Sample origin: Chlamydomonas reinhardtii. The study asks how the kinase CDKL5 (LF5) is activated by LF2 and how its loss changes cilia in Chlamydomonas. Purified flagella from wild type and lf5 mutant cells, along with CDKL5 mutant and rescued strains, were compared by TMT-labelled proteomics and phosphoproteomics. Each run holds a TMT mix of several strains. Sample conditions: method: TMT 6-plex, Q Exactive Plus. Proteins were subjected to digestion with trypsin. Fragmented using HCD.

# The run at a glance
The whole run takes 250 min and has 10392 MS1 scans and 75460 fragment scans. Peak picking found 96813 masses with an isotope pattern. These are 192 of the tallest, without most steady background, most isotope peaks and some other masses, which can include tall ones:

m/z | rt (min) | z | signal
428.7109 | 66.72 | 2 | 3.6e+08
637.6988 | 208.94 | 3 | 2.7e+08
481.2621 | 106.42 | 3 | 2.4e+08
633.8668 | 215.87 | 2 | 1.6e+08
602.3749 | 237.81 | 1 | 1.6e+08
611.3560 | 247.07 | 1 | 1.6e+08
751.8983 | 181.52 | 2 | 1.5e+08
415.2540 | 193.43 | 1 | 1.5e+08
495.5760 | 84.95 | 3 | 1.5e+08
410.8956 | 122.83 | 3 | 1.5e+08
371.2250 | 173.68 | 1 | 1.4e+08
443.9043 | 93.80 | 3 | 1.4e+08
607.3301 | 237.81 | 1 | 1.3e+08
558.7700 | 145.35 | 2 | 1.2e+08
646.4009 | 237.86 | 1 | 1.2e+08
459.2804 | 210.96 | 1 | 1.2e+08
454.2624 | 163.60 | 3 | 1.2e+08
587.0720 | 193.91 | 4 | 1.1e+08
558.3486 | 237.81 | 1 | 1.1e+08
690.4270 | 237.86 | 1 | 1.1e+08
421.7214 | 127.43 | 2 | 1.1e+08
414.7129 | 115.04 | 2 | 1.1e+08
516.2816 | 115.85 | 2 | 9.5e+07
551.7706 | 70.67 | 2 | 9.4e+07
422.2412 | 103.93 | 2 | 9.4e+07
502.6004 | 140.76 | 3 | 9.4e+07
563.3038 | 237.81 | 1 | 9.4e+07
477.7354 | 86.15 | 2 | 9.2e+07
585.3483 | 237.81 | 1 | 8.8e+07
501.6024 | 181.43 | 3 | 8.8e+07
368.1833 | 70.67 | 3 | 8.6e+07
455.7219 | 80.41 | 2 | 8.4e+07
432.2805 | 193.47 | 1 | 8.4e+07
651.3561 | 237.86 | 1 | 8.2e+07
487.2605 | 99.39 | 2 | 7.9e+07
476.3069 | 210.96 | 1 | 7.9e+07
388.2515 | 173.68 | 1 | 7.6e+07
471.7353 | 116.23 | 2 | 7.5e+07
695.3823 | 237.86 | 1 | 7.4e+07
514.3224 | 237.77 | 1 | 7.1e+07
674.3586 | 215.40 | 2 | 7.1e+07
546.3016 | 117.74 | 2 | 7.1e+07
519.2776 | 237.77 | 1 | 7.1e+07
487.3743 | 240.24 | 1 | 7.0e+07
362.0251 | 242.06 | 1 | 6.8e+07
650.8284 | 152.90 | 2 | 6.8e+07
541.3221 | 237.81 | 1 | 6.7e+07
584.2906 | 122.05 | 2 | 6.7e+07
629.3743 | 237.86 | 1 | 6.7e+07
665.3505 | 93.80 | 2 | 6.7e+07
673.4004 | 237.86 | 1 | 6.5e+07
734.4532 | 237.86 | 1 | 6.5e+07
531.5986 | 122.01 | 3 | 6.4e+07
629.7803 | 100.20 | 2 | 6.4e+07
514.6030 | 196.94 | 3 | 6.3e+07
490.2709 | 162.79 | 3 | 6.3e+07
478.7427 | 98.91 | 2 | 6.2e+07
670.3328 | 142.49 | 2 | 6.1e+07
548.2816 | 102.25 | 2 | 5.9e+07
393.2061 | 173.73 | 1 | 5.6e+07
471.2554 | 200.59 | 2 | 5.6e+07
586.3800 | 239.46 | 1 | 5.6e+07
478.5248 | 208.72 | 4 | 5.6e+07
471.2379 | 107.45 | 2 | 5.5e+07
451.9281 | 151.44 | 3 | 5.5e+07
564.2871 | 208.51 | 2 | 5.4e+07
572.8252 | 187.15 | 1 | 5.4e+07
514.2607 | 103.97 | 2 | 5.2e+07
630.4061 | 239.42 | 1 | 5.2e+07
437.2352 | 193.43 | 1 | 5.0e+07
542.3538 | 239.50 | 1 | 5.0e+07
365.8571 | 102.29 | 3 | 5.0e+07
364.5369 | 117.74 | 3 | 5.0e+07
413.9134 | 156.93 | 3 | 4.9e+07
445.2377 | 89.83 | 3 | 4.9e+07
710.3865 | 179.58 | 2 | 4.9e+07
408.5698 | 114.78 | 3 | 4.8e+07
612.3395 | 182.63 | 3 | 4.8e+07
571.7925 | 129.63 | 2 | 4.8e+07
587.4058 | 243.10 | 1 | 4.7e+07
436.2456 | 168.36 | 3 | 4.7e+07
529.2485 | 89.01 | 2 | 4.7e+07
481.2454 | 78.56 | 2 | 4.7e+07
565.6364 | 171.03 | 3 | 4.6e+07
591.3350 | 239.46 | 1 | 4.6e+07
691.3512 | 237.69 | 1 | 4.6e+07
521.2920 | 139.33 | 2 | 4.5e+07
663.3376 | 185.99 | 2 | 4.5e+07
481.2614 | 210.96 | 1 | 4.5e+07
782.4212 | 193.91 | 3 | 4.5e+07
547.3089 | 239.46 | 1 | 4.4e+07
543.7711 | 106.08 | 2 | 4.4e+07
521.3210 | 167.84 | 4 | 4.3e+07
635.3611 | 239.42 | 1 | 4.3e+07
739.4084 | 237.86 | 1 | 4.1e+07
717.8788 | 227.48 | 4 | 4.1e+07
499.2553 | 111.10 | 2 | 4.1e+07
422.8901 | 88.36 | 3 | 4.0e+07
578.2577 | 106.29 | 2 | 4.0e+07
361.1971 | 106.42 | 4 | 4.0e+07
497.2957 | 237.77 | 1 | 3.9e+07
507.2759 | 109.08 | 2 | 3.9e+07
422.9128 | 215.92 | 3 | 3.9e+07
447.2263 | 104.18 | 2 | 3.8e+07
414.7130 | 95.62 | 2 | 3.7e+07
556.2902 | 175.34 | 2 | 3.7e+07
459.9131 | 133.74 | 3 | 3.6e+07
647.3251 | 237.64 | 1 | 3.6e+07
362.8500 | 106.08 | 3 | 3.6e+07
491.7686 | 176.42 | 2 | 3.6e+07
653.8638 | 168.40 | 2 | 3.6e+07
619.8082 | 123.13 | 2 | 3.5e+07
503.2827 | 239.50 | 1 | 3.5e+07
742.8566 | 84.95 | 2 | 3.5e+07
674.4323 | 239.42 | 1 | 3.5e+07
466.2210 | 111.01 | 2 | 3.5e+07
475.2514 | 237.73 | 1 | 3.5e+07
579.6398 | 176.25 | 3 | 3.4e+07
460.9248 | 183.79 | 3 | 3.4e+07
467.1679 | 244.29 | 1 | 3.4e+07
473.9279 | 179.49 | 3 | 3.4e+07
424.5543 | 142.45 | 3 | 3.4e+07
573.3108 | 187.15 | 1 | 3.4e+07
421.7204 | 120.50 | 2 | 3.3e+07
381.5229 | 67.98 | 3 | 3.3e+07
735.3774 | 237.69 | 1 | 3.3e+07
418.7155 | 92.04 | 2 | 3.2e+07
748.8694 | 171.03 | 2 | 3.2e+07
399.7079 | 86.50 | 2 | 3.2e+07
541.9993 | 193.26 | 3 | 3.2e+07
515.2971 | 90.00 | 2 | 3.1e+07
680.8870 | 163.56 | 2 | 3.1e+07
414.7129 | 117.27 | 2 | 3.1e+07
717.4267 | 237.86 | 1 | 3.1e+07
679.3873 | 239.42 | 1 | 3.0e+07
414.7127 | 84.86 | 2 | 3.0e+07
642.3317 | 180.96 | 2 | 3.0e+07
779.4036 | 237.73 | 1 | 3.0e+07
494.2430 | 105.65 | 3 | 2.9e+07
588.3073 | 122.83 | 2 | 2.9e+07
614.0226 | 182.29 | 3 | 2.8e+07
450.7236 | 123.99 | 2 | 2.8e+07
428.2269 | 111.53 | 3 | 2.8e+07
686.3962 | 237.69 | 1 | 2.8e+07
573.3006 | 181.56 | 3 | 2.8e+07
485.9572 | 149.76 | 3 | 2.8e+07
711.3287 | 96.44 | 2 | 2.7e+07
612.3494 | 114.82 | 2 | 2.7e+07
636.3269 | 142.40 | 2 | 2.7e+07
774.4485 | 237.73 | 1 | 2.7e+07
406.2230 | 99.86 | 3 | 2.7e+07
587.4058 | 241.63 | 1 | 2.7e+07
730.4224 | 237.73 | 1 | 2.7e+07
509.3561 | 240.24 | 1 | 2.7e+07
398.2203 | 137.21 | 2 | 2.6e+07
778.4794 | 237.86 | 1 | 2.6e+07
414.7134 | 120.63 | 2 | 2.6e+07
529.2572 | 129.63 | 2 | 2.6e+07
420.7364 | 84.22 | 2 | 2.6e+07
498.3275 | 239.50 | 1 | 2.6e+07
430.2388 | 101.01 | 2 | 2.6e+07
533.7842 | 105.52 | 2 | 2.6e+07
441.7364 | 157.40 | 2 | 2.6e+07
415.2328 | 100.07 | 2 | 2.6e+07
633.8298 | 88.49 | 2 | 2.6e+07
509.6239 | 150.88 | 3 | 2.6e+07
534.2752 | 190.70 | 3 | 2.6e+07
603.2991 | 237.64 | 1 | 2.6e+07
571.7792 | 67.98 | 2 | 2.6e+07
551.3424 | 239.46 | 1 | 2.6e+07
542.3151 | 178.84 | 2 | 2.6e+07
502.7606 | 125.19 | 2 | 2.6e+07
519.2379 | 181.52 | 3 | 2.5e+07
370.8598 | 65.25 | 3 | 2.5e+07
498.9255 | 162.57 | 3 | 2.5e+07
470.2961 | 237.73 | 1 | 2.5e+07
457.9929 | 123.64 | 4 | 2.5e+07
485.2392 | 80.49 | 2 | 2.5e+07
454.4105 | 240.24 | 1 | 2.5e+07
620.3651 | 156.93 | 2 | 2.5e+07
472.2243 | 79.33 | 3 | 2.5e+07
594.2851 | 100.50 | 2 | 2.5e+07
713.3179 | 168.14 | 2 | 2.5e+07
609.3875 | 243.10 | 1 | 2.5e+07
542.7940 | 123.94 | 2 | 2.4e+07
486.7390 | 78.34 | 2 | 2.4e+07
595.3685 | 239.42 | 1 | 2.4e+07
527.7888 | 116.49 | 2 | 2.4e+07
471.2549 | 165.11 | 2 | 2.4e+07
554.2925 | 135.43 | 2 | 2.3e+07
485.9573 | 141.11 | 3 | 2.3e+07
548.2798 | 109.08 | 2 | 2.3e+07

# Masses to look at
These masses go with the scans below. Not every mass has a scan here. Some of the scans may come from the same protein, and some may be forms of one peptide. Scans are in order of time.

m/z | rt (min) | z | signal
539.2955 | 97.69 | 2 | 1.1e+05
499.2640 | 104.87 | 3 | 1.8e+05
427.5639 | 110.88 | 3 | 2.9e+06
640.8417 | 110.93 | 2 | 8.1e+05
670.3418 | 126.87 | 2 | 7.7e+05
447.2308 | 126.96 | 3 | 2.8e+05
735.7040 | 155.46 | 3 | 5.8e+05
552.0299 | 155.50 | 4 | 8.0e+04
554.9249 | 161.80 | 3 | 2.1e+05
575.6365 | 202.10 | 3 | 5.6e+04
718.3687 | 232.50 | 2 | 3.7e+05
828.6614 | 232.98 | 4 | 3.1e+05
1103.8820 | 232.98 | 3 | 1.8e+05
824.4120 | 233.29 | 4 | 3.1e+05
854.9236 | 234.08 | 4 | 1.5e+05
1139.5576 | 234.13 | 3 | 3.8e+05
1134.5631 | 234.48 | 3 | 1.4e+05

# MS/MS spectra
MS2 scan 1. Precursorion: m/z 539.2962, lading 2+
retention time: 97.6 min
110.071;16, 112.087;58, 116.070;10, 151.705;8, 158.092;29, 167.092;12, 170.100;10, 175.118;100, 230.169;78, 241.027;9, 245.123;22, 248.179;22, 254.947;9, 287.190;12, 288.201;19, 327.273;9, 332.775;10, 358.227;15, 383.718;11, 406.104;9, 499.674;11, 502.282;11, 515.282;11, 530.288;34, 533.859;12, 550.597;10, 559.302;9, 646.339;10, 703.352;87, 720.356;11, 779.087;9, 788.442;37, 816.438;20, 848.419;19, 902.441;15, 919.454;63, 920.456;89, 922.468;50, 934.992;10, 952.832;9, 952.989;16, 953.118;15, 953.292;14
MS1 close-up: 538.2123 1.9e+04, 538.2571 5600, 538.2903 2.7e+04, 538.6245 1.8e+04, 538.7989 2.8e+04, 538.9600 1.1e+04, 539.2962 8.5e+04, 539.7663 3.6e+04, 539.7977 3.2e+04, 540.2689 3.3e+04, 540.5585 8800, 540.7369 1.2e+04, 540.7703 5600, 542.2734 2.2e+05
Likeliest peptide: [+229.1629]-GAGSGSGLSR, probability 99%
Protein: Dynein gamma chain, flagellar outer arm (ODA2, Q39575)
Explained peaks:
m/z 112.087: R-NH3 immonium
m/z 158.092: y1-NH3
m/z 175.118: y1
m/z 230.169: tag ion
m/z 245.123: y2-NH3
m/z 287.190: b1
m/z 358.227: b2
m/z 502.282: b4
m/z 530.288: precursor-H2O^2
m/z 559.302: b5
m/z 646.339: b6
m/z 703.352: b7
m/z 720.356: y8
m/z 788.442: a8
m/z 816.438: b8

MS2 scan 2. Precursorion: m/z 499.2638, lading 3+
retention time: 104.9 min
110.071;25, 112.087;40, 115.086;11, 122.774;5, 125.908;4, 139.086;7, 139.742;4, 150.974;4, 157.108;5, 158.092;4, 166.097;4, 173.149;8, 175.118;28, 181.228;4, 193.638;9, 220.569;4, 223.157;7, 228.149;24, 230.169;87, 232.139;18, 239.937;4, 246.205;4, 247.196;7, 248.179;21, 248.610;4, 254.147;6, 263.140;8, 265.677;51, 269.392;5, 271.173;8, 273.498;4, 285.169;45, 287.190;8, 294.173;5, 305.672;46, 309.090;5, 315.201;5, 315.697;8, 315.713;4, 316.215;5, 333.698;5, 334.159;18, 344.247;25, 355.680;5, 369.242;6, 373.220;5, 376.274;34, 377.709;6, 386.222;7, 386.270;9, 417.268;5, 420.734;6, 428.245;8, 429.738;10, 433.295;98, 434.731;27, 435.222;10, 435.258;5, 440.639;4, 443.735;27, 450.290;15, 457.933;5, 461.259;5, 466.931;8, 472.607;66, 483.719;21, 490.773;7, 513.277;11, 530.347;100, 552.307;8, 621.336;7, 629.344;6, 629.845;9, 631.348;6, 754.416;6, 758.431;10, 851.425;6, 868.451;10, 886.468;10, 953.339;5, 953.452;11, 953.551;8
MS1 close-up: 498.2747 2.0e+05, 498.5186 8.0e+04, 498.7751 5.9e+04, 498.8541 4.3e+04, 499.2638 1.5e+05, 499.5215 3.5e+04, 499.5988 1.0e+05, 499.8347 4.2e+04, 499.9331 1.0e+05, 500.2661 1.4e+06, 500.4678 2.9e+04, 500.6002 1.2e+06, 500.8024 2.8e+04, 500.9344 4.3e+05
Likeliest peptide: [+229.1629]-RS[+79.9663]NAGGNPGK[+229.1629], probability 99%
Protein: Nudix hydrolase domain-containing protein (CHLRE_12g551800v5, A0A2K3D649)
Explained peaks:
m/z 112.087: R-NH3 immonium
m/z 193.638: b1^2
m/z 228.149: b2-H3PO4^2
m/z 230.169: tag ion
m/z 265.677: y3^2
m/z 285.169: b3-H3PO4^2
m/z 334.159: b3^2
m/z 376.274: y1
m/z 377.709: b6-H3PO4^2
m/z 386.270: b1
m/z 433.295: y2
m/z 434.731: b7-H3PO4^2
m/z 483.719: b7^2
m/z 530.347: y3
m/z 754.416: b6-H3PO4
m/z 758.431: y6
m/z 868.451: b7-H3PO4

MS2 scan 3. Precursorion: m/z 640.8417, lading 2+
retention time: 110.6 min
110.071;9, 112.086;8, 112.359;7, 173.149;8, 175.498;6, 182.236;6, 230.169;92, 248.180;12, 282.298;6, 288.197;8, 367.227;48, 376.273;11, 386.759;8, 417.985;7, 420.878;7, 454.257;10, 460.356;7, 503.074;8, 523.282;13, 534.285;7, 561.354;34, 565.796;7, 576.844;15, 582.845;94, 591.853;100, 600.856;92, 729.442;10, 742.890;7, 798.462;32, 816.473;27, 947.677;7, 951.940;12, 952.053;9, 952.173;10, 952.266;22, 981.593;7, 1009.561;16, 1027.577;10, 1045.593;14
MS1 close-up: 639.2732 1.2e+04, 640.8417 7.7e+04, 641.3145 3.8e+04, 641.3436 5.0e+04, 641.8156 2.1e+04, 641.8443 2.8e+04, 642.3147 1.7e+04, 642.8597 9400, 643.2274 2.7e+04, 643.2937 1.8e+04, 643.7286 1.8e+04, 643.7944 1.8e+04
Likeliest peptide: [+229.1629]-HSS[+79.9663]VGGAK[+229.1629], probability 98%
Protein: AAA+ ATPase domain-containing protein (CHLRE_02g107350v5, A0A2K3E2Q0)
Explained peaks:
m/z 110.071: H immonium
m/z 230.169: tag ion
m/z 367.227: b1
m/z 376.273: y1
m/z 454.257: b2
m/z 523.282: b3-H3PO4
m/z 561.354: y4
m/z 591.853: precursor-H3PO4^2
m/z 729.442: y6-H3PO4
m/z 816.473: y7-H3PO4

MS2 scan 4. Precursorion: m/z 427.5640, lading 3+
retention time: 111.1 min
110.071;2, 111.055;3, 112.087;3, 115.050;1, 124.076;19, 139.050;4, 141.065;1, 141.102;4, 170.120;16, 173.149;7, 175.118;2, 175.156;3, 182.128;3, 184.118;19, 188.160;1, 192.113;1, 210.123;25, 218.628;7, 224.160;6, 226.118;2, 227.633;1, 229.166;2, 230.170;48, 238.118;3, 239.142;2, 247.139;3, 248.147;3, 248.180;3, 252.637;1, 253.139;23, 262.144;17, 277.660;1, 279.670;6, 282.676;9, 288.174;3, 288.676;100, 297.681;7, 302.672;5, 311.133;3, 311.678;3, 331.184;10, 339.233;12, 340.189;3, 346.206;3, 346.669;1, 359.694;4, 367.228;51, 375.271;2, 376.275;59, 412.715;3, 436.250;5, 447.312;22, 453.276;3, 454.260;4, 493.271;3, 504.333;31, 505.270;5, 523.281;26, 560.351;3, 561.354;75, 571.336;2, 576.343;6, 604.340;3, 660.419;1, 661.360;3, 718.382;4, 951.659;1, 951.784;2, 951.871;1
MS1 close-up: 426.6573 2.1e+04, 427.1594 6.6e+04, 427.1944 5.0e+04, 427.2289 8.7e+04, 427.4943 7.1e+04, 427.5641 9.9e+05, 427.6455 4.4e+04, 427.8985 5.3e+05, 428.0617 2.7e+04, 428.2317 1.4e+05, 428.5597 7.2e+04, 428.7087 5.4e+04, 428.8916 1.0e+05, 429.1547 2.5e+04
Same neutral mass as scan 3, in a different charge state and at about the same time. The peaks in common include scan 3's b1, b2, y1 and y4.
Likeliest peptide: [+229.1629]-HSS[+79.9663]VGGAK[+229.1629], probability 95%
Protein: AAA+ ATPase domain-containing protein (CHLRE_02g107350v5, A0A2K3E2Q0)
Explained peaks:
m/z 110.071: H immonium
m/z 115.050: internal GG
m/z 184.118: b1^2
m/z 218.628: b2-H2O^2
m/z 224.160: y2^2
m/z 227.633: b2^2
m/z 230.170: tag ion
m/z 262.144: b3-H3PO4^2
m/z 311.133: b3^2
m/z 311.678: b4-H3PO4^2
m/z 339.233: a1
m/z 340.189: b5-H3PO4^2
m/z 367.228: b1
m/z 376.275: y1
m/z 436.250: b2-H2O
m/z 447.312: y2
m/z 454.260: b2
m/z 504.333: y3
m/z 523.281: b3-H3PO4
m/z 561.354: y4
m/z 660.419: y5

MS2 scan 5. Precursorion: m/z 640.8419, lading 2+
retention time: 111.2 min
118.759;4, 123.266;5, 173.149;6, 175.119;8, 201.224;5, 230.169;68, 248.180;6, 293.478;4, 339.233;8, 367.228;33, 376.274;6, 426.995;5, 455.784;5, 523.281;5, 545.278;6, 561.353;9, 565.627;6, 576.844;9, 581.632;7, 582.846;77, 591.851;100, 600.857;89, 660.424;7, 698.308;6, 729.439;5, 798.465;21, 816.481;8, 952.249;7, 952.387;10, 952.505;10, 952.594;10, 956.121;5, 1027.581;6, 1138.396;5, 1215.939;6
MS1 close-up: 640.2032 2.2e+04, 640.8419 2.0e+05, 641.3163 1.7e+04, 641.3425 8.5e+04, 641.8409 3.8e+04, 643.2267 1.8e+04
Same precursor as scan 3. The peaks in common include scan 3's b1, y1 and y4.
Likeliest peptide: [+229.1629]-HSS[+79.9663]VGGAK[+229.1629], probability 90%; alternatively [+229.1629]-HS[+79.9663]SVGGAK[+229.1629], probability 10%
Protein: AAA+ ATPase domain-containing protein (CHLRE_02g107350v5, A0A2K3E2Q0)
Explained peaks (first sequence):
m/z 230.169: tag ion
m/z 339.233: a1
m/z 367.228: b1
m/z 376.274: y1
m/z 523.281: b3-H3PO4
m/z 561.353: y4
m/z 591.851: precursor-H3PO4^2
m/z 660.424: y5
m/z 729.439: y6-H3PO4
m/z 816.481: y7-H3PO4

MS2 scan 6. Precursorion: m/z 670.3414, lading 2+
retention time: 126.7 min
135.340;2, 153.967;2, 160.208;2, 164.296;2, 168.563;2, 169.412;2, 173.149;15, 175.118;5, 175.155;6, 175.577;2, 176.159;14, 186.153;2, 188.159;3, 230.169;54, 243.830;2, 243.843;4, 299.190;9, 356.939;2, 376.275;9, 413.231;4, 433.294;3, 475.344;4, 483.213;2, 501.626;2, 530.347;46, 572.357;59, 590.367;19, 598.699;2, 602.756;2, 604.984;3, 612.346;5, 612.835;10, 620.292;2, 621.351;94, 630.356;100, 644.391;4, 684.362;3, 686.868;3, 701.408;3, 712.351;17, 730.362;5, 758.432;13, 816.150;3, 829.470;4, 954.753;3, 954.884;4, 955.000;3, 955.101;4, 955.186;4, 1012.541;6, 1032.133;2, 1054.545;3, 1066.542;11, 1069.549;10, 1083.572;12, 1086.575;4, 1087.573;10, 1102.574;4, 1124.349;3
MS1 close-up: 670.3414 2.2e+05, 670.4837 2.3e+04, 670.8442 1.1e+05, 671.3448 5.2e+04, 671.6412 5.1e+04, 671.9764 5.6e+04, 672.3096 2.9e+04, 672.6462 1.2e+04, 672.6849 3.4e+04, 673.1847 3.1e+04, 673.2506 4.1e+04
Against scan 2, the neutral mass is about 156.10 Da lighter. Recurring here: that scan's y1, y2, y3 and y6.
Likeliest peptide: [+229.1629]-S[+79.9663]NAGGNPGK[+229.1629], probability 99%
Protein: Nudix hydrolase domain-containing protein (CHLRE_12g551800v5, A0A2K3D649)
Explained peaks:
m/z 230.169: tag ion
m/z 376.275: y1
m/z 413.231: b2-H3PO4
m/z 433.294: y2
m/z 483.213: a2
m/z 530.347: y3
m/z 621.351: precursor-H3PO4^2
m/z 644.391: y4
m/z 701.408: y5
m/z 712.351: b6-H3PO4
m/z 758.432: y6
m/z 829.470: y7

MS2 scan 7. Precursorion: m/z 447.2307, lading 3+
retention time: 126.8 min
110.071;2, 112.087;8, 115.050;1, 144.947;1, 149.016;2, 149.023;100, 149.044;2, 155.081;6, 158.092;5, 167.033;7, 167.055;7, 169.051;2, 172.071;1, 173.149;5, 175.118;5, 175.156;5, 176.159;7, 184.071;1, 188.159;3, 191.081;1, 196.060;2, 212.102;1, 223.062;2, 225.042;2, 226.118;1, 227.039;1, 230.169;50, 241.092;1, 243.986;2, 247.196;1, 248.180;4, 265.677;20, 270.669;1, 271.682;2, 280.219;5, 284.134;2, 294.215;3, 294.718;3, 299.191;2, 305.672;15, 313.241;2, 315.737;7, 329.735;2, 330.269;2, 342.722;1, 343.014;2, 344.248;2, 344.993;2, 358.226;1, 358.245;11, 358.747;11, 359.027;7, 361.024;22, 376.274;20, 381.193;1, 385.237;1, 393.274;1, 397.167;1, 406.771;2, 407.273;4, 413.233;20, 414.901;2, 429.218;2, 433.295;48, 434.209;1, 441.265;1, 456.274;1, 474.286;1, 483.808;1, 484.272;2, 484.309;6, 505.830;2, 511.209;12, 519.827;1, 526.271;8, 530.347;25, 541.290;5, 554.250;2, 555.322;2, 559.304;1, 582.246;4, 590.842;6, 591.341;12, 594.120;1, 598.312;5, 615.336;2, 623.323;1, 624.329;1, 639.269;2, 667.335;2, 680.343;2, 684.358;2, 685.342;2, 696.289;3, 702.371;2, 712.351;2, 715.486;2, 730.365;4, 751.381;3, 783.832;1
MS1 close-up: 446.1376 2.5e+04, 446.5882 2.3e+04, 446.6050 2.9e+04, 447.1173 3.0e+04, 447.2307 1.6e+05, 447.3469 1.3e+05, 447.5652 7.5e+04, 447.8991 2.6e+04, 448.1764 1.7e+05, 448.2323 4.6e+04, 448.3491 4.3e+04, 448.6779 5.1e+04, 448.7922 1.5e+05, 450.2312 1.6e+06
Same neutral mass as scan 6, at another charge and at about the same time. Recurring here: scan 6's y1, y2 and y3.
Likeliest peptide: [+229.1629]-S[+79.9663]NAGGNPGK[+229.1629], probability 99%
Protein: Nudix hydrolase domain-containing protein (CHLRE_12g551800v5, A0A2K3D649)
Explained peaks:
m/z 230.169: tag ion
m/z 265.677: y3^2
m/z 376.274: y1
m/z 397.167: b1
m/z 413.233: b2-H3PO4
m/z 433.295: y2
m/z 484.272: b3-H3PO4
m/z 511.209: b2
m/z 530.347: y3
m/z 541.290: b4-H3PO4
m/z 554.250: a3
m/z 582.246: b3
m/z 598.312: b5-H3PO4
m/z 639.269: b4
m/z 696.289: b5
m/z 712.351: b6-H3PO4

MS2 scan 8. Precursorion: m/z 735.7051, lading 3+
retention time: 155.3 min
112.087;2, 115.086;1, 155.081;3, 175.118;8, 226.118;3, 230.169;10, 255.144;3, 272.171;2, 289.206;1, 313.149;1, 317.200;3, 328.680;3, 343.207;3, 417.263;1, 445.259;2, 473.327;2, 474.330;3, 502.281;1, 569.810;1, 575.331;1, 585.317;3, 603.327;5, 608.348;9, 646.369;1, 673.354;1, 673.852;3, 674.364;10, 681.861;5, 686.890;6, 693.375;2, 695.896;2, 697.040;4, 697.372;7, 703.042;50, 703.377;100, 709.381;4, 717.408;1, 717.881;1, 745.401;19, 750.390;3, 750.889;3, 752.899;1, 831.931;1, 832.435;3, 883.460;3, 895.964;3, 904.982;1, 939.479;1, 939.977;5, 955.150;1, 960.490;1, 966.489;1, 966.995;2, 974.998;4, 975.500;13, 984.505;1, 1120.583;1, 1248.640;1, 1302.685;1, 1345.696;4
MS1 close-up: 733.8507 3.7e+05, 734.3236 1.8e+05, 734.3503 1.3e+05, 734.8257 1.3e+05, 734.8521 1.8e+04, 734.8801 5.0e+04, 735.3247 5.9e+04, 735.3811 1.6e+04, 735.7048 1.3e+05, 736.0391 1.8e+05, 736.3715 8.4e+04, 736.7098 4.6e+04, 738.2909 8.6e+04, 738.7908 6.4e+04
Likeliest peptide: [+229.1629]-SGAGTAAPGASGSAARPVS[+79.9663]APR, probability 85%
Protein: AAA+ ATPase domain-containing protein (CHLRE_02g107350v5, A0A2K3E2Q0)
Explained peaks:
m/z 112.087: R-NH3 immonium
m/z 175.118: y1
m/z 226.118: internal APG
m/z 230.169: tag ion
m/z 255.144: y2-NH3
m/z 272.171: y2
m/z 289.206: a1
m/z 313.149: internal PGAS
m/z 317.200: b1
m/z 343.207: y3
m/z 417.263: a3
m/z 445.259: b3
m/z 502.281: b4
m/z 575.331: a5
m/z 585.317: b5-H2O
m/z 603.327: b5
m/z 608.348: y6-H3PO4
m/z 646.369: a6
m/z 674.364: b6
m/z 681.861: y15-H3PO4^2
m/z 703.042: precursor-H3PO4^3
m/z 703.377: precursor-H3PO4^3 M+1
m/z 717.408: a7
m/z 745.401: b7
m/z 750.390: b16^2
m/z 750.889: b16^2 M+1
m/z 752.899: y17-H3PO4^2
m/z 831.931: y19-H3PO4^2
m/z 832.435: y19-H3PO4^2 M+1
m/z 895.964: y21-H3PO4^2

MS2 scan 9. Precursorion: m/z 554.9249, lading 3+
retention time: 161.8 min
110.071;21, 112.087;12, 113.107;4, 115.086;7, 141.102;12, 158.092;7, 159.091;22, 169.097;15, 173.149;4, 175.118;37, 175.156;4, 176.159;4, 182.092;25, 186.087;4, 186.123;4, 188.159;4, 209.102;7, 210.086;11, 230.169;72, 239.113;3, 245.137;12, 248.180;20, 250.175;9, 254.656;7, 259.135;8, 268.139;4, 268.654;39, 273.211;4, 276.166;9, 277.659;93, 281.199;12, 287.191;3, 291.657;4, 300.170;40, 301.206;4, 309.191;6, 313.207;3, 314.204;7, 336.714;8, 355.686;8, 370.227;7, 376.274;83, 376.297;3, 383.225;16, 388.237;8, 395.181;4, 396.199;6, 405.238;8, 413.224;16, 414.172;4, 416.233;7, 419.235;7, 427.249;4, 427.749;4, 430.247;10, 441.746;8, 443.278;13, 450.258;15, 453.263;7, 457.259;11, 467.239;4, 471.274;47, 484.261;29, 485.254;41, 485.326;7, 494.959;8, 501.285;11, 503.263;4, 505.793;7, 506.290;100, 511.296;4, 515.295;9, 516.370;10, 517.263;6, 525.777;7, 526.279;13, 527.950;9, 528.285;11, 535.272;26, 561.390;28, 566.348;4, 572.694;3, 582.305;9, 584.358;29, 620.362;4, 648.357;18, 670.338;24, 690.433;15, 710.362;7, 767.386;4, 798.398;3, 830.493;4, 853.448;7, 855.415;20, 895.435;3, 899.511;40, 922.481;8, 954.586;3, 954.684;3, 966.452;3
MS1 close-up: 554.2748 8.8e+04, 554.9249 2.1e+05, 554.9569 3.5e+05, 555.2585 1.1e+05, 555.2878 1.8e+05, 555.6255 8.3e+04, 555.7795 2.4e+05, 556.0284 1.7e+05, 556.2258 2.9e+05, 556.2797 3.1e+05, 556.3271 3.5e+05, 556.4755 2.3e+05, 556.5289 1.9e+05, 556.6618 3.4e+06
Likeliest peptide: [+229.1629]-GES[+79.9663]PQGQWAHTR, probability 99%
Protein: AAA+ ATPase domain-containing protein (CHLRE_02g107350v5, A0A2K3E2Q0)
Explained peaks:
m/z 110.071: H immonium
m/z 112.087: R-NH3 immonium
m/z 158.092: y1-NH3
m/z 159.091: W immonium
m/z 175.118: y1
m/z 230.169: tag ion
m/z 276.166: y2
m/z 287.191: b1
m/z 388.237: a2
m/z 395.181: internal WAH
m/z 396.199: y3-NH3
m/z 413.224: y3
m/z 416.233: b2
m/z 467.239: y4-NH3
m/z 484.261: y4
m/z 485.254: b3-H3PO4
m/z 582.305: b4-H3PO4
m/z 670.338: y5
m/z 710.362: b5-H3PO4
m/z 767.386: b6-H3PO4
m/z 798.398: y6
m/z 855.415: y7
m/z 966.452: y8-NH3

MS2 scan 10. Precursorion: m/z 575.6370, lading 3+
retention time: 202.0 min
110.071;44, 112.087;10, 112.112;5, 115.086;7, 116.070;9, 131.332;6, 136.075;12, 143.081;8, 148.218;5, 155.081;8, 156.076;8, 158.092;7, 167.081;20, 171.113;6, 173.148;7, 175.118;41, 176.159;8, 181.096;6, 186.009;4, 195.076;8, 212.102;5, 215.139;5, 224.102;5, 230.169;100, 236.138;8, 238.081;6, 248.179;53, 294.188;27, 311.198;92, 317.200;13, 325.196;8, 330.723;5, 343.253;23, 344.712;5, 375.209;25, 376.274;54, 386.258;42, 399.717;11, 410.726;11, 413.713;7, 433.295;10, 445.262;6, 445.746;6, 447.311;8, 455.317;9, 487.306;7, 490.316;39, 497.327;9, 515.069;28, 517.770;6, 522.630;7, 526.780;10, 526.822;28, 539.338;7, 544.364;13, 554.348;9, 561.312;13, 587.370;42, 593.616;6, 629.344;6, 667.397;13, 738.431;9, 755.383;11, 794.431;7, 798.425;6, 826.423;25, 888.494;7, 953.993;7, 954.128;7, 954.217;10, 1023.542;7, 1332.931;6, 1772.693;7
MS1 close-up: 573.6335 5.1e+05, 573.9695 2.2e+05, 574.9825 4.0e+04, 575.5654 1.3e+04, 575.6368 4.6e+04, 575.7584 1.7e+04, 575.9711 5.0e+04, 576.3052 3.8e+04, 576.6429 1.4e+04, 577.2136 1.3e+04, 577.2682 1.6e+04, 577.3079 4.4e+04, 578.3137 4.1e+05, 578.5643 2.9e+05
Likeliest peptide: [+229.1629]-SGPSAGS[+79.9663]AITPGGK[+229.1629], probability 80%; alternatively [+229.1629]-SGPS[+79.9663]AGSAITPGGK[+229.1629], probability 15%
Protein: MDR-like ABC transporter (CHLRE_17g725200v5, A0A2K3CQM8)
Explained peaks (first sequence):
m/z 212.102: internal PGG
m/z 230.169: tag ion
m/z 294.188: y4^2
m/z 317.200: b1
m/z 344.712: y5^2
m/z 376.274: y1
m/z 433.295: y2
m/z 490.316: y3
m/z 587.370: y4
m/z 629.344: b5
m/z 755.383: b7-H3PO4
m/z 826.423: b8-H3PO4

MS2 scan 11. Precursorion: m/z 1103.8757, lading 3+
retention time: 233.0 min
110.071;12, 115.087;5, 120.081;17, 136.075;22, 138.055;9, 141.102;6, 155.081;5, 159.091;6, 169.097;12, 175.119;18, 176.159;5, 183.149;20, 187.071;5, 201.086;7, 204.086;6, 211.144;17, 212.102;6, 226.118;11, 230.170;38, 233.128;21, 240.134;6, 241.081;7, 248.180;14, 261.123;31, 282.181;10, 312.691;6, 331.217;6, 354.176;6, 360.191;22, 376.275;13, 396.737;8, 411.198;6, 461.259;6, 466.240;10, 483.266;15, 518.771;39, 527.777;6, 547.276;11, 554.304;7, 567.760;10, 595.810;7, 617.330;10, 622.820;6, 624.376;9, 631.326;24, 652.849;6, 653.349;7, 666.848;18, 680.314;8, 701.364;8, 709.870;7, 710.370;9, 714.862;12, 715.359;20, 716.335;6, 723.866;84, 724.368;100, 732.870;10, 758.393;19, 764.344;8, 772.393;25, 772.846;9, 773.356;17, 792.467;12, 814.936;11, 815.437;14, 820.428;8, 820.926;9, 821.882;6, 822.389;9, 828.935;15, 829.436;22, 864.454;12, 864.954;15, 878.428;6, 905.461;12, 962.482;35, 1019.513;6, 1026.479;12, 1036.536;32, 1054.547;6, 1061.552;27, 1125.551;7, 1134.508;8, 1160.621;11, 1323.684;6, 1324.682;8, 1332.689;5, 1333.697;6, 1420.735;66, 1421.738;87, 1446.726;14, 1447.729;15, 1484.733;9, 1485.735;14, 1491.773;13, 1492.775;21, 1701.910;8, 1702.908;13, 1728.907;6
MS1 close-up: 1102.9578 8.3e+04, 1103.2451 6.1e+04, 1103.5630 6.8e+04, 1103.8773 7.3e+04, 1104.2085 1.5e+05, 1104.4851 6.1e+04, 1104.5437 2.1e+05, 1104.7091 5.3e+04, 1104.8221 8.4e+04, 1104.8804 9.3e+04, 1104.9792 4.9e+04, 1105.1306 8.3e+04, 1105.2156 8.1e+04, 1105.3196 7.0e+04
Likeliest peptide: [+229.1629]-THRVS[+79.9663]EDGPAANPLAPYVVGFGFAPQM[+15.9949]R, probability 99%
Protein: AAA+ ATPase domain-containing protein (CHLRE_02g107350v5, A0A2K3E2Q0)
Explained peaks:
m/z 110.071: H immonium
m/z 120.081: F immonium
m/z 136.075: Y immonium
m/z 175.119: y1
m/z 226.118: internal GPA
m/z 230.170: tag ion
m/z 240.134: internal PAA
m/z 282.181: internal PLA
m/z 312.691: b3^2
m/z 331.217: b1
m/z 354.176: internal PAAN
m/z 360.191: internal PYV
m/z 396.737: b5-H3PO4^2
m/z 461.259: b6-H3PO4^2
m/z 483.266: y4-CH4SO
m/z 518.771: b7-H3PO4^2
m/z 554.304: y5-CH4SO
m/z 567.760: b7^2
m/z 595.810: b9-H3PO4^2
m/z 624.376: b3
m/z 631.326: b10-H3PO4^2
m/z 666.848: b11-H3PO4^2
m/z 680.314: b10^2
m/z 723.866: b12-H3PO4^2
m/z 724.368: b12-H3PO4^2 M+1
m/z 758.393: y7-CH4SO
m/z 764.344: b12-NH3^2
m/z 772.393: b13-H3PO4^2
m/z 792.467: b5-H3PO4
m/z 822.389: y7
m/z 828.935: b14-H3PO4^2
m/z 829.436: b14-H3PO4^2 M+1
m/z 864.454: b15-H3PO4^2
m/z 864.954: b15-H3PO4^2 M+1
m/z 905.461: y8-CH4SO
m/z 962.482: y9-CH4SO
m/z 1026.479: y9
m/z 1036.536: b7-H3PO4
m/z 1061.552: y10-CH4SO
m/z 1125.551: y10
m/z 1134.508: b7
m/z 1160.621: y11-CH4SO
m/z 1323.684: y12-CH4SO
m/z 1324.682: y12-CH4SO M+1
m/z 1332.689: b11-H3PO4
m/z 1333.697: b11-H3PO4 M+1
m/z 1420.735: y13-CH4SO
m/z 1421.738: y13-CH4SO M+1
m/z 1446.726: b12-H3PO4
m/z 1447.729: b12-H3PO4 M+1
m/z 1484.733: y13
m/z 1485.735: b26-H2O^2
m/z 1491.773: y14-CH4SO
m/z 1492.775: y14-CH4SO M+1
m/z 1701.910: y16-CH4SO
m/z 1702.908: y16-CH4SO M+1

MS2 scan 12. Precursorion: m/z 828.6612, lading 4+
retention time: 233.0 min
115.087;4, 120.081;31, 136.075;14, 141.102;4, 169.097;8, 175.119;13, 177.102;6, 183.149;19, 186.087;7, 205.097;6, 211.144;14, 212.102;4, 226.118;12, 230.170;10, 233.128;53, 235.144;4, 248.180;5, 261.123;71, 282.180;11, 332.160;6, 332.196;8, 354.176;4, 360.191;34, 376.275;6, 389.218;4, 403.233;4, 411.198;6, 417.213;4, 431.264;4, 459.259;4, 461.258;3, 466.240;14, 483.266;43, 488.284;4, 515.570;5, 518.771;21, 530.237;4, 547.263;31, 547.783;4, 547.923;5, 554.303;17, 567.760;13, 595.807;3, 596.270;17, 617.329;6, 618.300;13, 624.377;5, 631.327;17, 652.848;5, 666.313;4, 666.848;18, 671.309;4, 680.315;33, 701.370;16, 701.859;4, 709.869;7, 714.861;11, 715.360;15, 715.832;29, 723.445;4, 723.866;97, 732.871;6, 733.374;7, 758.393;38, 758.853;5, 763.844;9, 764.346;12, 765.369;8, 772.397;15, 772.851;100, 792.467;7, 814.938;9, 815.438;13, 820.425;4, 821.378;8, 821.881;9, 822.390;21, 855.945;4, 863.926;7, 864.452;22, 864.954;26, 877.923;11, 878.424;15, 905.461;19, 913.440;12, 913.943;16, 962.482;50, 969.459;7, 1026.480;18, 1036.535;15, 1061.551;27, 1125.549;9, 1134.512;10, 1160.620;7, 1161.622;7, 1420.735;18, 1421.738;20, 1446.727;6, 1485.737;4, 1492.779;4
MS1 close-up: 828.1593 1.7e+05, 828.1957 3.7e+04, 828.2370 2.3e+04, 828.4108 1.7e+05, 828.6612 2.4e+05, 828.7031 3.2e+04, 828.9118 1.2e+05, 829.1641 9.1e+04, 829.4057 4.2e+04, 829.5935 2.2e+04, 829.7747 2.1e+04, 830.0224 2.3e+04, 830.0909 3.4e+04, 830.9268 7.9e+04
Likeliest peptide: [+229.1629]-THRVS[+79.9663]EDGPAANPLAPYVVGFGFAPQM[+15.9949]R as its M+2 isotope, probability 99%
Protein: AAA+ ATPase domain-containing protein (CHLRE_02g107350v5, A0A2K3E2Q0)
Explained peaks:
m/z 120.081: F immonium
m/z 136.075: Y immonium
m/z 141.102: internal PA-CO
m/z 169.097: internal PA
m/z 175.119: y1
m/z 177.102: internal GF-CO
m/z 183.149: internal PL-CO
m/z 186.087: internal AN
m/z 205.097: internal GF
m/z 211.144: internal PL
m/z 212.102: internal NP
m/z 226.118: internal PQ
m/z 230.170: tag ion
m/z 233.128: internal PY-CO
m/z 261.123: internal PY
m/z 282.180: internal PLA
m/z 332.160: internal APY
m/z 354.176: internal PAAN
m/z 360.191: internal PYV
m/z 403.233: internal VVGF
m/z 459.259: internal PYVV
m/z 461.258: b6-H3PO4^2
m/z 483.266: y4-CH4SO
m/z 515.570: b12^3
m/z 518.771: b7-H3PO4^2
m/z 530.237: y4-NH3
m/z 547.263: y4
m/z 547.923: b13^3
m/z 554.303: y5-CH4SO
m/z 567.760: b7^2
m/z 595.807: b9-H3PO4^2
m/z 596.270: b8^2
m/z 618.300: y5
m/z 624.377: b3
m/z 631.327: b10-H3PO4^2
m/z 666.848: b11-H3PO4^2
m/z 671.309: b10-H2O^2
m/z 680.315: b10^2
m/z 701.370: y6-CH4SO
m/z 715.832: b11^2
m/z 723.445: b4
m/z 723.866: b12-H3PO4^2
m/z 758.393: y7-CH4SO
m/z 763.844: b12-H2O^2
m/z 764.346: b12-NH3^2
m/z 765.369: y6
m/z 772.397: b13-H3PO4^2
m/z 772.851: b12^2
m/z 792.467: b5-H3PO4
m/z 821.378: b13^2
m/z 821.881: b13^2 M+1
m/z 822.390: y7
m/z 864.452: b15-H3PO4^2
m/z 864.954: b15-H3PO4^2 M+1
m/z 877.923: b14^2
m/z 878.424: b14^2 M+1
m/z 905.461: y8-CH4SO
m/z 913.440: b15^2
m/z 913.943: b15^2 M+1
m/z 962.482: y9-CH4SO
m/z 969.459: y8
m/z 1026.480: y9
m/z 1036.535: b7-H3PO4
m/z 1061.551: y10-CH4SO
m/z 1125.549: y10
m/z 1134.512: b7
m/z 1160.620: y11-CH4SO
m/z 1161.622: y11-CH4SO M+1
m/z 1420.735: y13-CH4SO
m/z 1421.738: y13-CH4SO M+1
m/z 1446.727: b12-H3PO4
m/z 1485.737: b26-H2O^2

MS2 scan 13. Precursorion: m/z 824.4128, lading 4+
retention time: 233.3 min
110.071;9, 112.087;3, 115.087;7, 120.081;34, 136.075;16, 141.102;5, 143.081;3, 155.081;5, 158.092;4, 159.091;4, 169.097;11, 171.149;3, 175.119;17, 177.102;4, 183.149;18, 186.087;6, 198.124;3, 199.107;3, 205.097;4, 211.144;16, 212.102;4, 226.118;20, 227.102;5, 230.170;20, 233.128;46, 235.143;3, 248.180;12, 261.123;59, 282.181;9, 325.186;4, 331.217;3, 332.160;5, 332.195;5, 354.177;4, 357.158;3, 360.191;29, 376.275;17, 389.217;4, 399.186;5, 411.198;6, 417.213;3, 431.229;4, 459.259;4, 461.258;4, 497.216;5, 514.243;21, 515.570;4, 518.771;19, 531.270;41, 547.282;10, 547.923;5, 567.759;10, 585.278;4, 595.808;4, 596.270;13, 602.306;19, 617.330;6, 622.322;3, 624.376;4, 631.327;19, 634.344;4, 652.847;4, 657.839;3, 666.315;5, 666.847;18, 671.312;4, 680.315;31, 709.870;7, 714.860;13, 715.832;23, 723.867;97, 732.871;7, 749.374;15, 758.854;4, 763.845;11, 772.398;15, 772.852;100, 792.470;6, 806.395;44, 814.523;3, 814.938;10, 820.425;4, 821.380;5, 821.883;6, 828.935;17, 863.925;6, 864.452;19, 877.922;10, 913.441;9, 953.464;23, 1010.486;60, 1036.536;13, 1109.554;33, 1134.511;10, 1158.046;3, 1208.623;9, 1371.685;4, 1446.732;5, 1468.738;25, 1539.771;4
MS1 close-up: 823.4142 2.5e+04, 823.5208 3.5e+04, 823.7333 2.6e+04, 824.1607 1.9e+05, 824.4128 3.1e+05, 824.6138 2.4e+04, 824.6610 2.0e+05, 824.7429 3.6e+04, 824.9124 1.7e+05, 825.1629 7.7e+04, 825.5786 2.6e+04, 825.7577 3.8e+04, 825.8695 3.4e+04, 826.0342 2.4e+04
Likeliest peptide: [+229.1629]-THRVS[+79.9663]EDGPAANPLAPYVVGFGFAPQMR as its M+1 isotope, probability 98%
Protein: AAA+ ATPase domain-containing protein (CHLRE_02g107350v5, A0A2K3E2Q0)
Explained peaks:
m/z 110.071: H immonium
m/z 112.087: R-NH3 immonium
m/z 115.087: internal AA-CO
m/z 120.081: F immonium
m/z 136.075: Y immonium
m/z 141.102: internal PA-CO
m/z 143.081: internal AA
m/z 155.081: internal GP
m/z 158.092: y1-NH3
m/z 169.097: internal PA
m/z 175.119: y1
m/z 177.102: internal GF-CO
m/z 183.149: internal PL-CO
m/z 186.087: internal AN
m/z 198.124: internal PQ-CO
m/z 205.097: internal GF
m/z 211.144: internal PL
m/z 212.102: internal NP
m/z 226.118: internal PQ
m/z 230.170: tag ion
m/z 233.128: internal PY-CO
m/z 261.123: internal PY
m/z 282.181: internal PLA
m/z 325.186: internal NPL
m/z 331.217: b1
m/z 332.160: internal APY
m/z 354.177: internal PAAN
m/z 357.158: internal PQM
m/z 360.191: internal PYV
m/z 431.229: internal APYV
m/z 459.259: internal PYVV
m/z 461.258: b6-H3PO4^2
m/z 514.243: y4-NH3
m/z 515.570: b12^3
m/z 518.771: b7-H3PO4^2
m/z 531.270: y4
m/z 547.282: b8-H3PO4^2
m/z 547.923: b13^3
m/z 567.759: b7^2
m/z 585.278: y5-NH3
m/z 595.808: b9-H3PO4^2
m/z 596.270: b8^2
m/z 602.306: y5
m/z 624.376: b3
m/z 631.327: b10-H3PO4^2
m/z 666.847: b11-H3PO4^2
m/z 671.312: b10-H2O^2
m/z 680.315: b10^2
m/z 715.832: b11^2
m/z 723.867: b12-H3PO4^2
m/z 749.374: y6
m/z 763.845: b12-H2O^2
m/z 772.398: b13-H3PO4^2
m/z 772.852: b12^2
m/z 792.470: b5-H3PO4
m/z 806.395: y7
m/z 821.380: b13^2
m/z 821.883: b13^2 M+1
m/z 828.935: b14-H3PO4^2
m/z 864.452: b15-H3PO4^2
m/z 877.922: b14^2
m/z 913.441: b15^2
m/z 953.464: y8
m/z 1010.486: y9
m/z 1036.536: b7-H3PO4
m/z 1109.554: y10
m/z 1134.511: b7
m/z 1208.623: y11
m/z 1371.685: y12
m/z 1446.732: b12-H3PO4
m/z 1468.738: y13
m/z 1539.771: y14

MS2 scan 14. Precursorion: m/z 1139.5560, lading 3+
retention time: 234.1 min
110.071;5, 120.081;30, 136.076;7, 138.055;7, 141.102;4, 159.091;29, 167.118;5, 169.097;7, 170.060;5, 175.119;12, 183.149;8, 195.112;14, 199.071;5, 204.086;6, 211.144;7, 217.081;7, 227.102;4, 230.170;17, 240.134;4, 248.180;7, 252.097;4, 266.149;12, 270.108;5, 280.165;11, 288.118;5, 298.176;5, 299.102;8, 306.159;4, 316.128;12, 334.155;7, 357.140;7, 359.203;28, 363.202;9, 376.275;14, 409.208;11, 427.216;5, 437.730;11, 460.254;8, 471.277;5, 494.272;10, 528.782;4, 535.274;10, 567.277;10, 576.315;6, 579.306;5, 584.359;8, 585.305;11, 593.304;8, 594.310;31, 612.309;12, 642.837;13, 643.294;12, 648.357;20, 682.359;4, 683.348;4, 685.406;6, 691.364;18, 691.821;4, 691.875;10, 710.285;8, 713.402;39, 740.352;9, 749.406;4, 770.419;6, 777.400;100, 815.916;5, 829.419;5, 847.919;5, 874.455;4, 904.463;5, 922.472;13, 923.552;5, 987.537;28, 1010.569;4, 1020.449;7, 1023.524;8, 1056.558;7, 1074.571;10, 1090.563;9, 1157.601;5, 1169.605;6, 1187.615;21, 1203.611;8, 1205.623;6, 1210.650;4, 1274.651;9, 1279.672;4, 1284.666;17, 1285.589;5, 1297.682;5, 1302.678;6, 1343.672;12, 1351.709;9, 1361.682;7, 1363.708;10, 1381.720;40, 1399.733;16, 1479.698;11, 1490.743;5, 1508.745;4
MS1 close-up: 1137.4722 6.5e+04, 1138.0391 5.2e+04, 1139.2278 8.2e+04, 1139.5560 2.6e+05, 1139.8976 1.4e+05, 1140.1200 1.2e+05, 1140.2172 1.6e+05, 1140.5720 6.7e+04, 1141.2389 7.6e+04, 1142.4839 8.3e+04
Likeliest peptide: [+229.1629]-SM[+15.9949]ALEPLSEASFWELPPPPAPAAAPSS[+79.9663]PSR as its M+1 isotope, probability 90%; alternatively [+229.1629]-SM[+15.9949]ALEPLSEASFWELPPPPAPAAAPS[+79.9663]SPSR as its M+1 isotope, probability 10%
Protein: AAA+ ATPase domain-containing protein (CHLRE_02g107350v5, A0A2K3E2Q0)
Explained peaks (first sequence):
m/z 120.081: F immonium
m/z 141.102: internal PA-CO
m/z 159.091: W immonium
m/z 167.118: internal PP-CO
m/z 169.097: internal PA
m/z 175.119: y1
m/z 183.149: internal PL-CO
m/z 195.112: internal PP
m/z 199.071: internal SE-H2O
m/z 211.144: internal PL
m/z 217.081: internal SE
m/z 227.102: internal EP
m/z 230.170: tag ion
m/z 240.134: internal APA
m/z 266.149: internal PPA
m/z 270.108: internal SEA-H2O
m/z 280.165: internal PLS-H2O
m/z 288.118: internal SEA
m/z 298.176: internal PLS
m/z 306.159: internal FW-CO
m/z 316.128: internal WE
m/z 334.155: internal FW
m/z 359.203: y3
m/z 363.202: internal PPPA
m/z 427.216: internal EPLS
m/z 460.254: internal PPPPA
m/z 471.277: b3-CH4SO
m/z 535.274: b3
m/z 584.359: b4-CH4SO
m/z 594.310: y13-H3PO4^2
m/z 612.309: y6-H3PO4
m/z 642.837: y14-H3PO4^2
m/z 643.294: y13^2
m/z 648.357: b4
m/z 683.348: y7-H3PO4
m/z 691.364: y15-H3PO4^2
m/z 691.821: y14^2
m/z 710.285: y6
m/z 713.402: b5-CH4SO
m/z 740.352: y15^2
m/z 749.406: a5
m/z 777.400: b5
m/z 874.455: b6
m/z 922.472: y10-H3PO4
m/z 987.537: b7
m/z 1010.569: b8-CH4SO
m/z 1020.449: y10
m/z 1056.558: b8-H2O
m/z 1074.571: b8
m/z 1090.563: y12-H3PO4
m/z 1187.615: y13-H3PO4
m/z 1203.611: b9
m/z 1210.650: b10-CH4SO
m/z 1274.651: b10
m/z 1284.666: y14-H3PO4
m/z 1285.589: y13
m/z 1297.682: b11-CH4SO
m/z 1343.672: b11-H2O
m/z 1361.682: b11
m/z 1381.720: y15-H3PO4
m/z 1479.698: y15
m/z 1490.743: b12-H2O
m/z 1508.745: b12

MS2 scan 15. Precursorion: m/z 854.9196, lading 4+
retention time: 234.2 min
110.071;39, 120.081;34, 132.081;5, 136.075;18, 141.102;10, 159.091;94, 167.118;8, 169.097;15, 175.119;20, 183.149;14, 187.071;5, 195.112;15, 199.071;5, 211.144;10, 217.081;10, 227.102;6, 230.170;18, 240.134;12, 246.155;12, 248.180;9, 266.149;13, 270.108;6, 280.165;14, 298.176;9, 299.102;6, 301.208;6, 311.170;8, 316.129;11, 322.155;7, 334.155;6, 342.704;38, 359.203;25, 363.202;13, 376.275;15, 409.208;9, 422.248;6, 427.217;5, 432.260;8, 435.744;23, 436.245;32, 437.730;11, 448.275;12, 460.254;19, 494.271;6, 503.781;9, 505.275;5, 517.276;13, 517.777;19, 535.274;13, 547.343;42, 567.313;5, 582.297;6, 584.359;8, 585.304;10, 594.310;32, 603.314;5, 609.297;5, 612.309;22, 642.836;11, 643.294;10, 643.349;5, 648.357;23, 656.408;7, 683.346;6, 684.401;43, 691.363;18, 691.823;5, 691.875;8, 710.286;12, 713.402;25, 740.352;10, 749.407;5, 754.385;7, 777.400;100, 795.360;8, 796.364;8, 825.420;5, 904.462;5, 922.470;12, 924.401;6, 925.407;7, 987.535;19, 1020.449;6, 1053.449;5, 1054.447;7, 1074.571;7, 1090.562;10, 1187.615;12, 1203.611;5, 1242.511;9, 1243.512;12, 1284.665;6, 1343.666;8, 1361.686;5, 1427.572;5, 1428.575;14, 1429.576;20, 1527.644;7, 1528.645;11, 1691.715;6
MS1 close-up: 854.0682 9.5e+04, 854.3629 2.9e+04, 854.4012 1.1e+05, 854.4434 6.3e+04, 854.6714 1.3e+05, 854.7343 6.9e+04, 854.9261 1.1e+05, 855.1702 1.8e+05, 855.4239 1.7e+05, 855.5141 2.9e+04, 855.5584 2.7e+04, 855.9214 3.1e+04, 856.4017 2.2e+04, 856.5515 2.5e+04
Likeliest peptide: [+229.1629]-SM[+15.9949]ALEPLSEASFWELPPPPAPAAAPSS[+79.9663]PSR as its M+1 isotope, probability 80%; alternatively [+229.1629]-SM[+15.9949]ALEPLSEASFWELPPPPAPAAAPS[+79.9663]SPSR as its M+1 isotope, probability 15%
Protein: AAA+ ATPase domain-containing protein (CHLRE_02g107350v5, A0A2K3E2Q0)
Explained peaks (first sequence):
m/z 120.081: F immonium
m/z 141.102: internal PA-CO
m/z 159.091: W immonium
m/z 167.118: internal PP-CO
m/z 169.097: internal PA
m/z 175.119: y1
m/z 183.149: internal PL-CO
m/z 195.112: internal PP
m/z 199.071: internal SE-H2O
m/z 211.144: internal PL
m/z 217.081: internal SE
m/z 227.102: internal EP
m/z 230.170: tag ion
m/z 240.134: internal APA
m/z 266.149: internal PPA
m/z 280.165: internal PLS-H2O
m/z 298.176: internal PLS
m/z 311.170: internal APAA
m/z 316.129: internal WE
m/z 334.155: internal FW
m/z 359.203: y3
m/z 363.202: internal PPPA
m/z 427.217: internal EPLS
m/z 436.245: a2
m/z 460.254: internal PPPPA
m/z 505.275: internal PPAPAA
m/z 535.274: b3
m/z 584.359: b4-CH4SO
m/z 594.310: y13-H3PO4^2
m/z 612.309: y6-H3PO4
m/z 642.836: y14-H3PO4^2
m/z 643.294: y13^2
m/z 648.357: b4
m/z 683.346: y7-H3PO4
m/z 691.363: y15-H3PO4^2
m/z 691.823: y14^2
m/z 710.286: y6
m/z 713.402: b5-CH4SO
m/z 740.352: y15^2
m/z 749.407: a5
m/z 754.385: y8-H3PO4
m/z 777.400: b5
m/z 825.420: y9-H3PO4
m/z 922.470: y10-H3PO4
m/z 987.535: b7
m/z 1020.449: y10
m/z 1074.571: b8
m/z 1090.562: y12-H3PO4
m/z 1187.615: y13-H3PO4
m/z 1203.611: b9
m/z 1284.665: y14-H3PO4
m/z 1343.666: b11-H2O
m/z 1361.686: b11

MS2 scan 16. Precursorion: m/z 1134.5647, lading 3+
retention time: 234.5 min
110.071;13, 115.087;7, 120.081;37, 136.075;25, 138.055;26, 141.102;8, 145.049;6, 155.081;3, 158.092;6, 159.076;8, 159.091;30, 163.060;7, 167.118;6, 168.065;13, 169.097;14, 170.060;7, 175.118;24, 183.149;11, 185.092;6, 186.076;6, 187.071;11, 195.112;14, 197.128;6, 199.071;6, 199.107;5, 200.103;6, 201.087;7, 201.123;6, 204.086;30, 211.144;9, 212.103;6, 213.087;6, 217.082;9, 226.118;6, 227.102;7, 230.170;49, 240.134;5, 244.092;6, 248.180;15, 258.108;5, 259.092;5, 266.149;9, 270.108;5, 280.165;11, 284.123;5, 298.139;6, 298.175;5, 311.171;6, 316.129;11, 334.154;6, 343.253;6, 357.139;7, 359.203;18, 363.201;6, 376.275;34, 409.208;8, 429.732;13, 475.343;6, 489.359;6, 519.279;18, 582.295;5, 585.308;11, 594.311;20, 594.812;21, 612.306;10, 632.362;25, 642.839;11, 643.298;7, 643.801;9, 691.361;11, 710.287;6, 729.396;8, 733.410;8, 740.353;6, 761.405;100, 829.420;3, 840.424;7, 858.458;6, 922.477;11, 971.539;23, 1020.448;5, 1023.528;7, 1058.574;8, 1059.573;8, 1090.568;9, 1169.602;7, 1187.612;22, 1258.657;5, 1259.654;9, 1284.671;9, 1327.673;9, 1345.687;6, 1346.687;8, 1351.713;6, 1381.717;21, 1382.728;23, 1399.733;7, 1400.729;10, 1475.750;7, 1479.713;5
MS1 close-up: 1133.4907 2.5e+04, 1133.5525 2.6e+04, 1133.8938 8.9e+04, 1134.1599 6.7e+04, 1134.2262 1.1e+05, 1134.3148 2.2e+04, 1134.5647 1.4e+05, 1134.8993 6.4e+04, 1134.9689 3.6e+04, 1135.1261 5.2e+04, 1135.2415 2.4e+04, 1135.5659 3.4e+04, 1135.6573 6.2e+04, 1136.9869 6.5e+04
Likeliest peptide: [+229.1629]-SMALEPLSEASFWELPPPPAPAAAPSS[+79.9663]PSR as its M+2 isotope, probability 90%; alternatively [+229.1629]-SMALEPLSEASFWELPPPPAPAAAPS[+79.9663]SPSR as its M+2 isotope, probability 10%
Protein: AAA+ ATPase domain-containing protein (CHLRE_02g107350v5, A0A2K3E2Q0)
Explained peaks (first sequence):
m/z 120.081: F immonium
m/z 141.102: internal PA-CO
m/z 158.092: y1-NH3
m/z 159.076: internal AS
m/z 159.091: W immonium
m/z 167.118: internal PP-CO
m/z 169.097: internal PA
m/z 175.118: y1
m/z 183.149: internal PL-CO
m/z 185.092: internal PS
m/z 195.112: internal PP
m/z 199.071: internal SE-H2O
m/z 199.107: internal EP-CO
m/z 201.087: internal EA
m/z 201.123: internal LS
m/z 211.144: internal PL
m/z 217.082: internal SE
m/z 227.102: internal EP
m/z 230.170: tag ion
m/z 240.134: internal APA
m/z 266.149: internal PPA
m/z 280.165: internal PLS-H2O
m/z 298.175: internal PLS
m/z 311.171: internal APAA
m/z 316.129: internal WE
m/z 334.154: internal FW
m/z 359.203: y3
m/z 363.201: internal PPPA
m/z 519.279: b3
m/z 594.311: y13-H3PO4^2
m/z 594.812: y13-H3PO4^2 M+1
m/z 612.306: y6-H3PO4
m/z 632.362: b4
m/z 642.839: y14-H3PO4^2
m/z 643.298: y13^2
m/z 643.801: y13^2 M+1
m/z 691.361: y15-H3PO4^2
m/z 710.287: y6
m/z 733.410: a5
m/z 740.353: y15^2
m/z 761.405: b5
m/z 858.458: b6
m/z 922.477: y10-H3PO4
m/z 971.539: b7
m/z 1020.448: y10
m/z 1058.574: b8
m/z 1059.573: b8 M+1
m/z 1090.568: y12-H3PO4
m/z 1169.602: b9-H2O
m/z 1187.612: b9
m/z 1258.657: b10
m/z 1259.654: b10 M+1
m/z 1284.671: y14-H3PO4
m/z 1327.673: b11-H2O
m/z 1345.687: b11
m/z 1346.687: b11 M+1
m/z 1381.717: y15-H3PO4
m/z 1382.728: y15-H3PO4 M+1

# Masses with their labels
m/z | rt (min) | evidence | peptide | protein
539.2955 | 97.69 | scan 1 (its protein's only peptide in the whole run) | [+229.1629]-GAGSGSGLSR | ODA2 (rests on one peptide)
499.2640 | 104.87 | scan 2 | [+229.1629]-RS[+79.9663]NAGGNPGK[+229.1629] | Nudix hydrolase domain-containing protein (A0A2K3D649)
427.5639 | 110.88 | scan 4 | [+229.1629]-HSS[+79.9663]VGGAK[+229.1629] | AAA+ ATPase domain-containing protein (A0A2K3E2Q0)
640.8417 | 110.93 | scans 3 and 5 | [+229.1629]-HSS[+79.9663]VGGAK[+229.1629] | AAA+ ATPase domain-containing protein (A0A2K3E2Q0)
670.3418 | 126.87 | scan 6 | [+229.1629]-S[+79.9663]NAGGNPGK[+229.1629] | Nudix hydrolase domain-containing protein (A0A2K3D649)
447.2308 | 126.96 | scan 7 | [+229.1629]-S[+79.9663]NAGGNPGK[+229.1629] | Nudix hydrolase domain-containing protein (A0A2K3D649)
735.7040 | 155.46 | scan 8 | [+229.1629]-SGAGTAAPGASGSAARPVS[+79.9663]APR | AAA+ ATPase domain-containing protein (A0A2K3E2Q0)
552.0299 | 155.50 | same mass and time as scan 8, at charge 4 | [+229.1629]-SGAGTAAPGASGSAARPVS[+79.9663]APR | AAA+ ATPase domain-containing protein (A0A2K3E2Q0)
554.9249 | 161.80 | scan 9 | [+229.1629]-GES[+79.9663]PQGQWAHTR | AAA+ ATPase domain-containing protein (A0A2K3E2Q0)
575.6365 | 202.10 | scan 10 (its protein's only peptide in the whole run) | [+229.1629]-SGPSAGS[+79.9663]AITPGGK[+229.1629] (site uncertain) | MDR-like ABC transporter (A0A2K3CQM8) (rests on one peptide)
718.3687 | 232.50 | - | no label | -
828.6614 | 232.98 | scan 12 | [+229.1629]-THRVS[+79.9663]EDGPAANPLAPYVVGFGFAPQM[+15.9949]R as its M+2 isotope | AAA+ ATPase domain-containing protein (A0A2K3E2Q0)
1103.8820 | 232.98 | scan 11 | [+229.1629]-THRVS[+79.9663]EDGPAANPLAPYVVGFGFAPQM[+15.9949]R | AAA+ ATPase domain-containing protein (A0A2K3E2Q0)
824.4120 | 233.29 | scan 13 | [+229.1629]-THRVS[+79.9663]EDGPAANPLAPYVVGFGFAPQMR as its M+1 isotope | AAA+ ATPase domain-containing protein (A0A2K3E2Q0)
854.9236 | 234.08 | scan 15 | [+229.1629]-SM[+15.9949]ALEPLSEASFWELPPPPAPAAAPSS[+79.9663]PSR as its M+1 isotope (site uncertain) | AAA+ ATPase domain-containing protein (A0A2K3E2Q0)
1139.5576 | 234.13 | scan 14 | [+229.1629]-SM[+15.9949]ALEPLSEASFWELPPPPAPAAAPSS[+79.9663]PSR as its M+1 isotope (site uncertain) | AAA+ ATPase domain-containing protein (A0A2K3E2Q0)
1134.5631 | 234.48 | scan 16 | [+229.1629]-SMALEPLSEASFWELPPPPAPAAAPSS[+79.9663]PSR as its M+2 isotope (site uncertain) | AAA+ ATPase domain-containing protein (A0A2K3E2Q0)

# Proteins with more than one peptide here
- Scans 2, 6 and 7: 2 peptides of Nudix hydrolase domain-containing protein (CHLRE_12g551800v5, A0A2K3D649). These scans cover residues 28-37 of its 304 residues.
- Scans 3, 4, 5, 8, 9, 11, 12, 13, 14, 15 and 16: 5 peptides of AAA+ ATPase domain-containing protein (CHLRE_02g107350v5, A0A2K3E2Q0). These scans cover residues 334-345, 349-370, 941-968, 4351-4380 and 4395-4402 of its 4906 residues.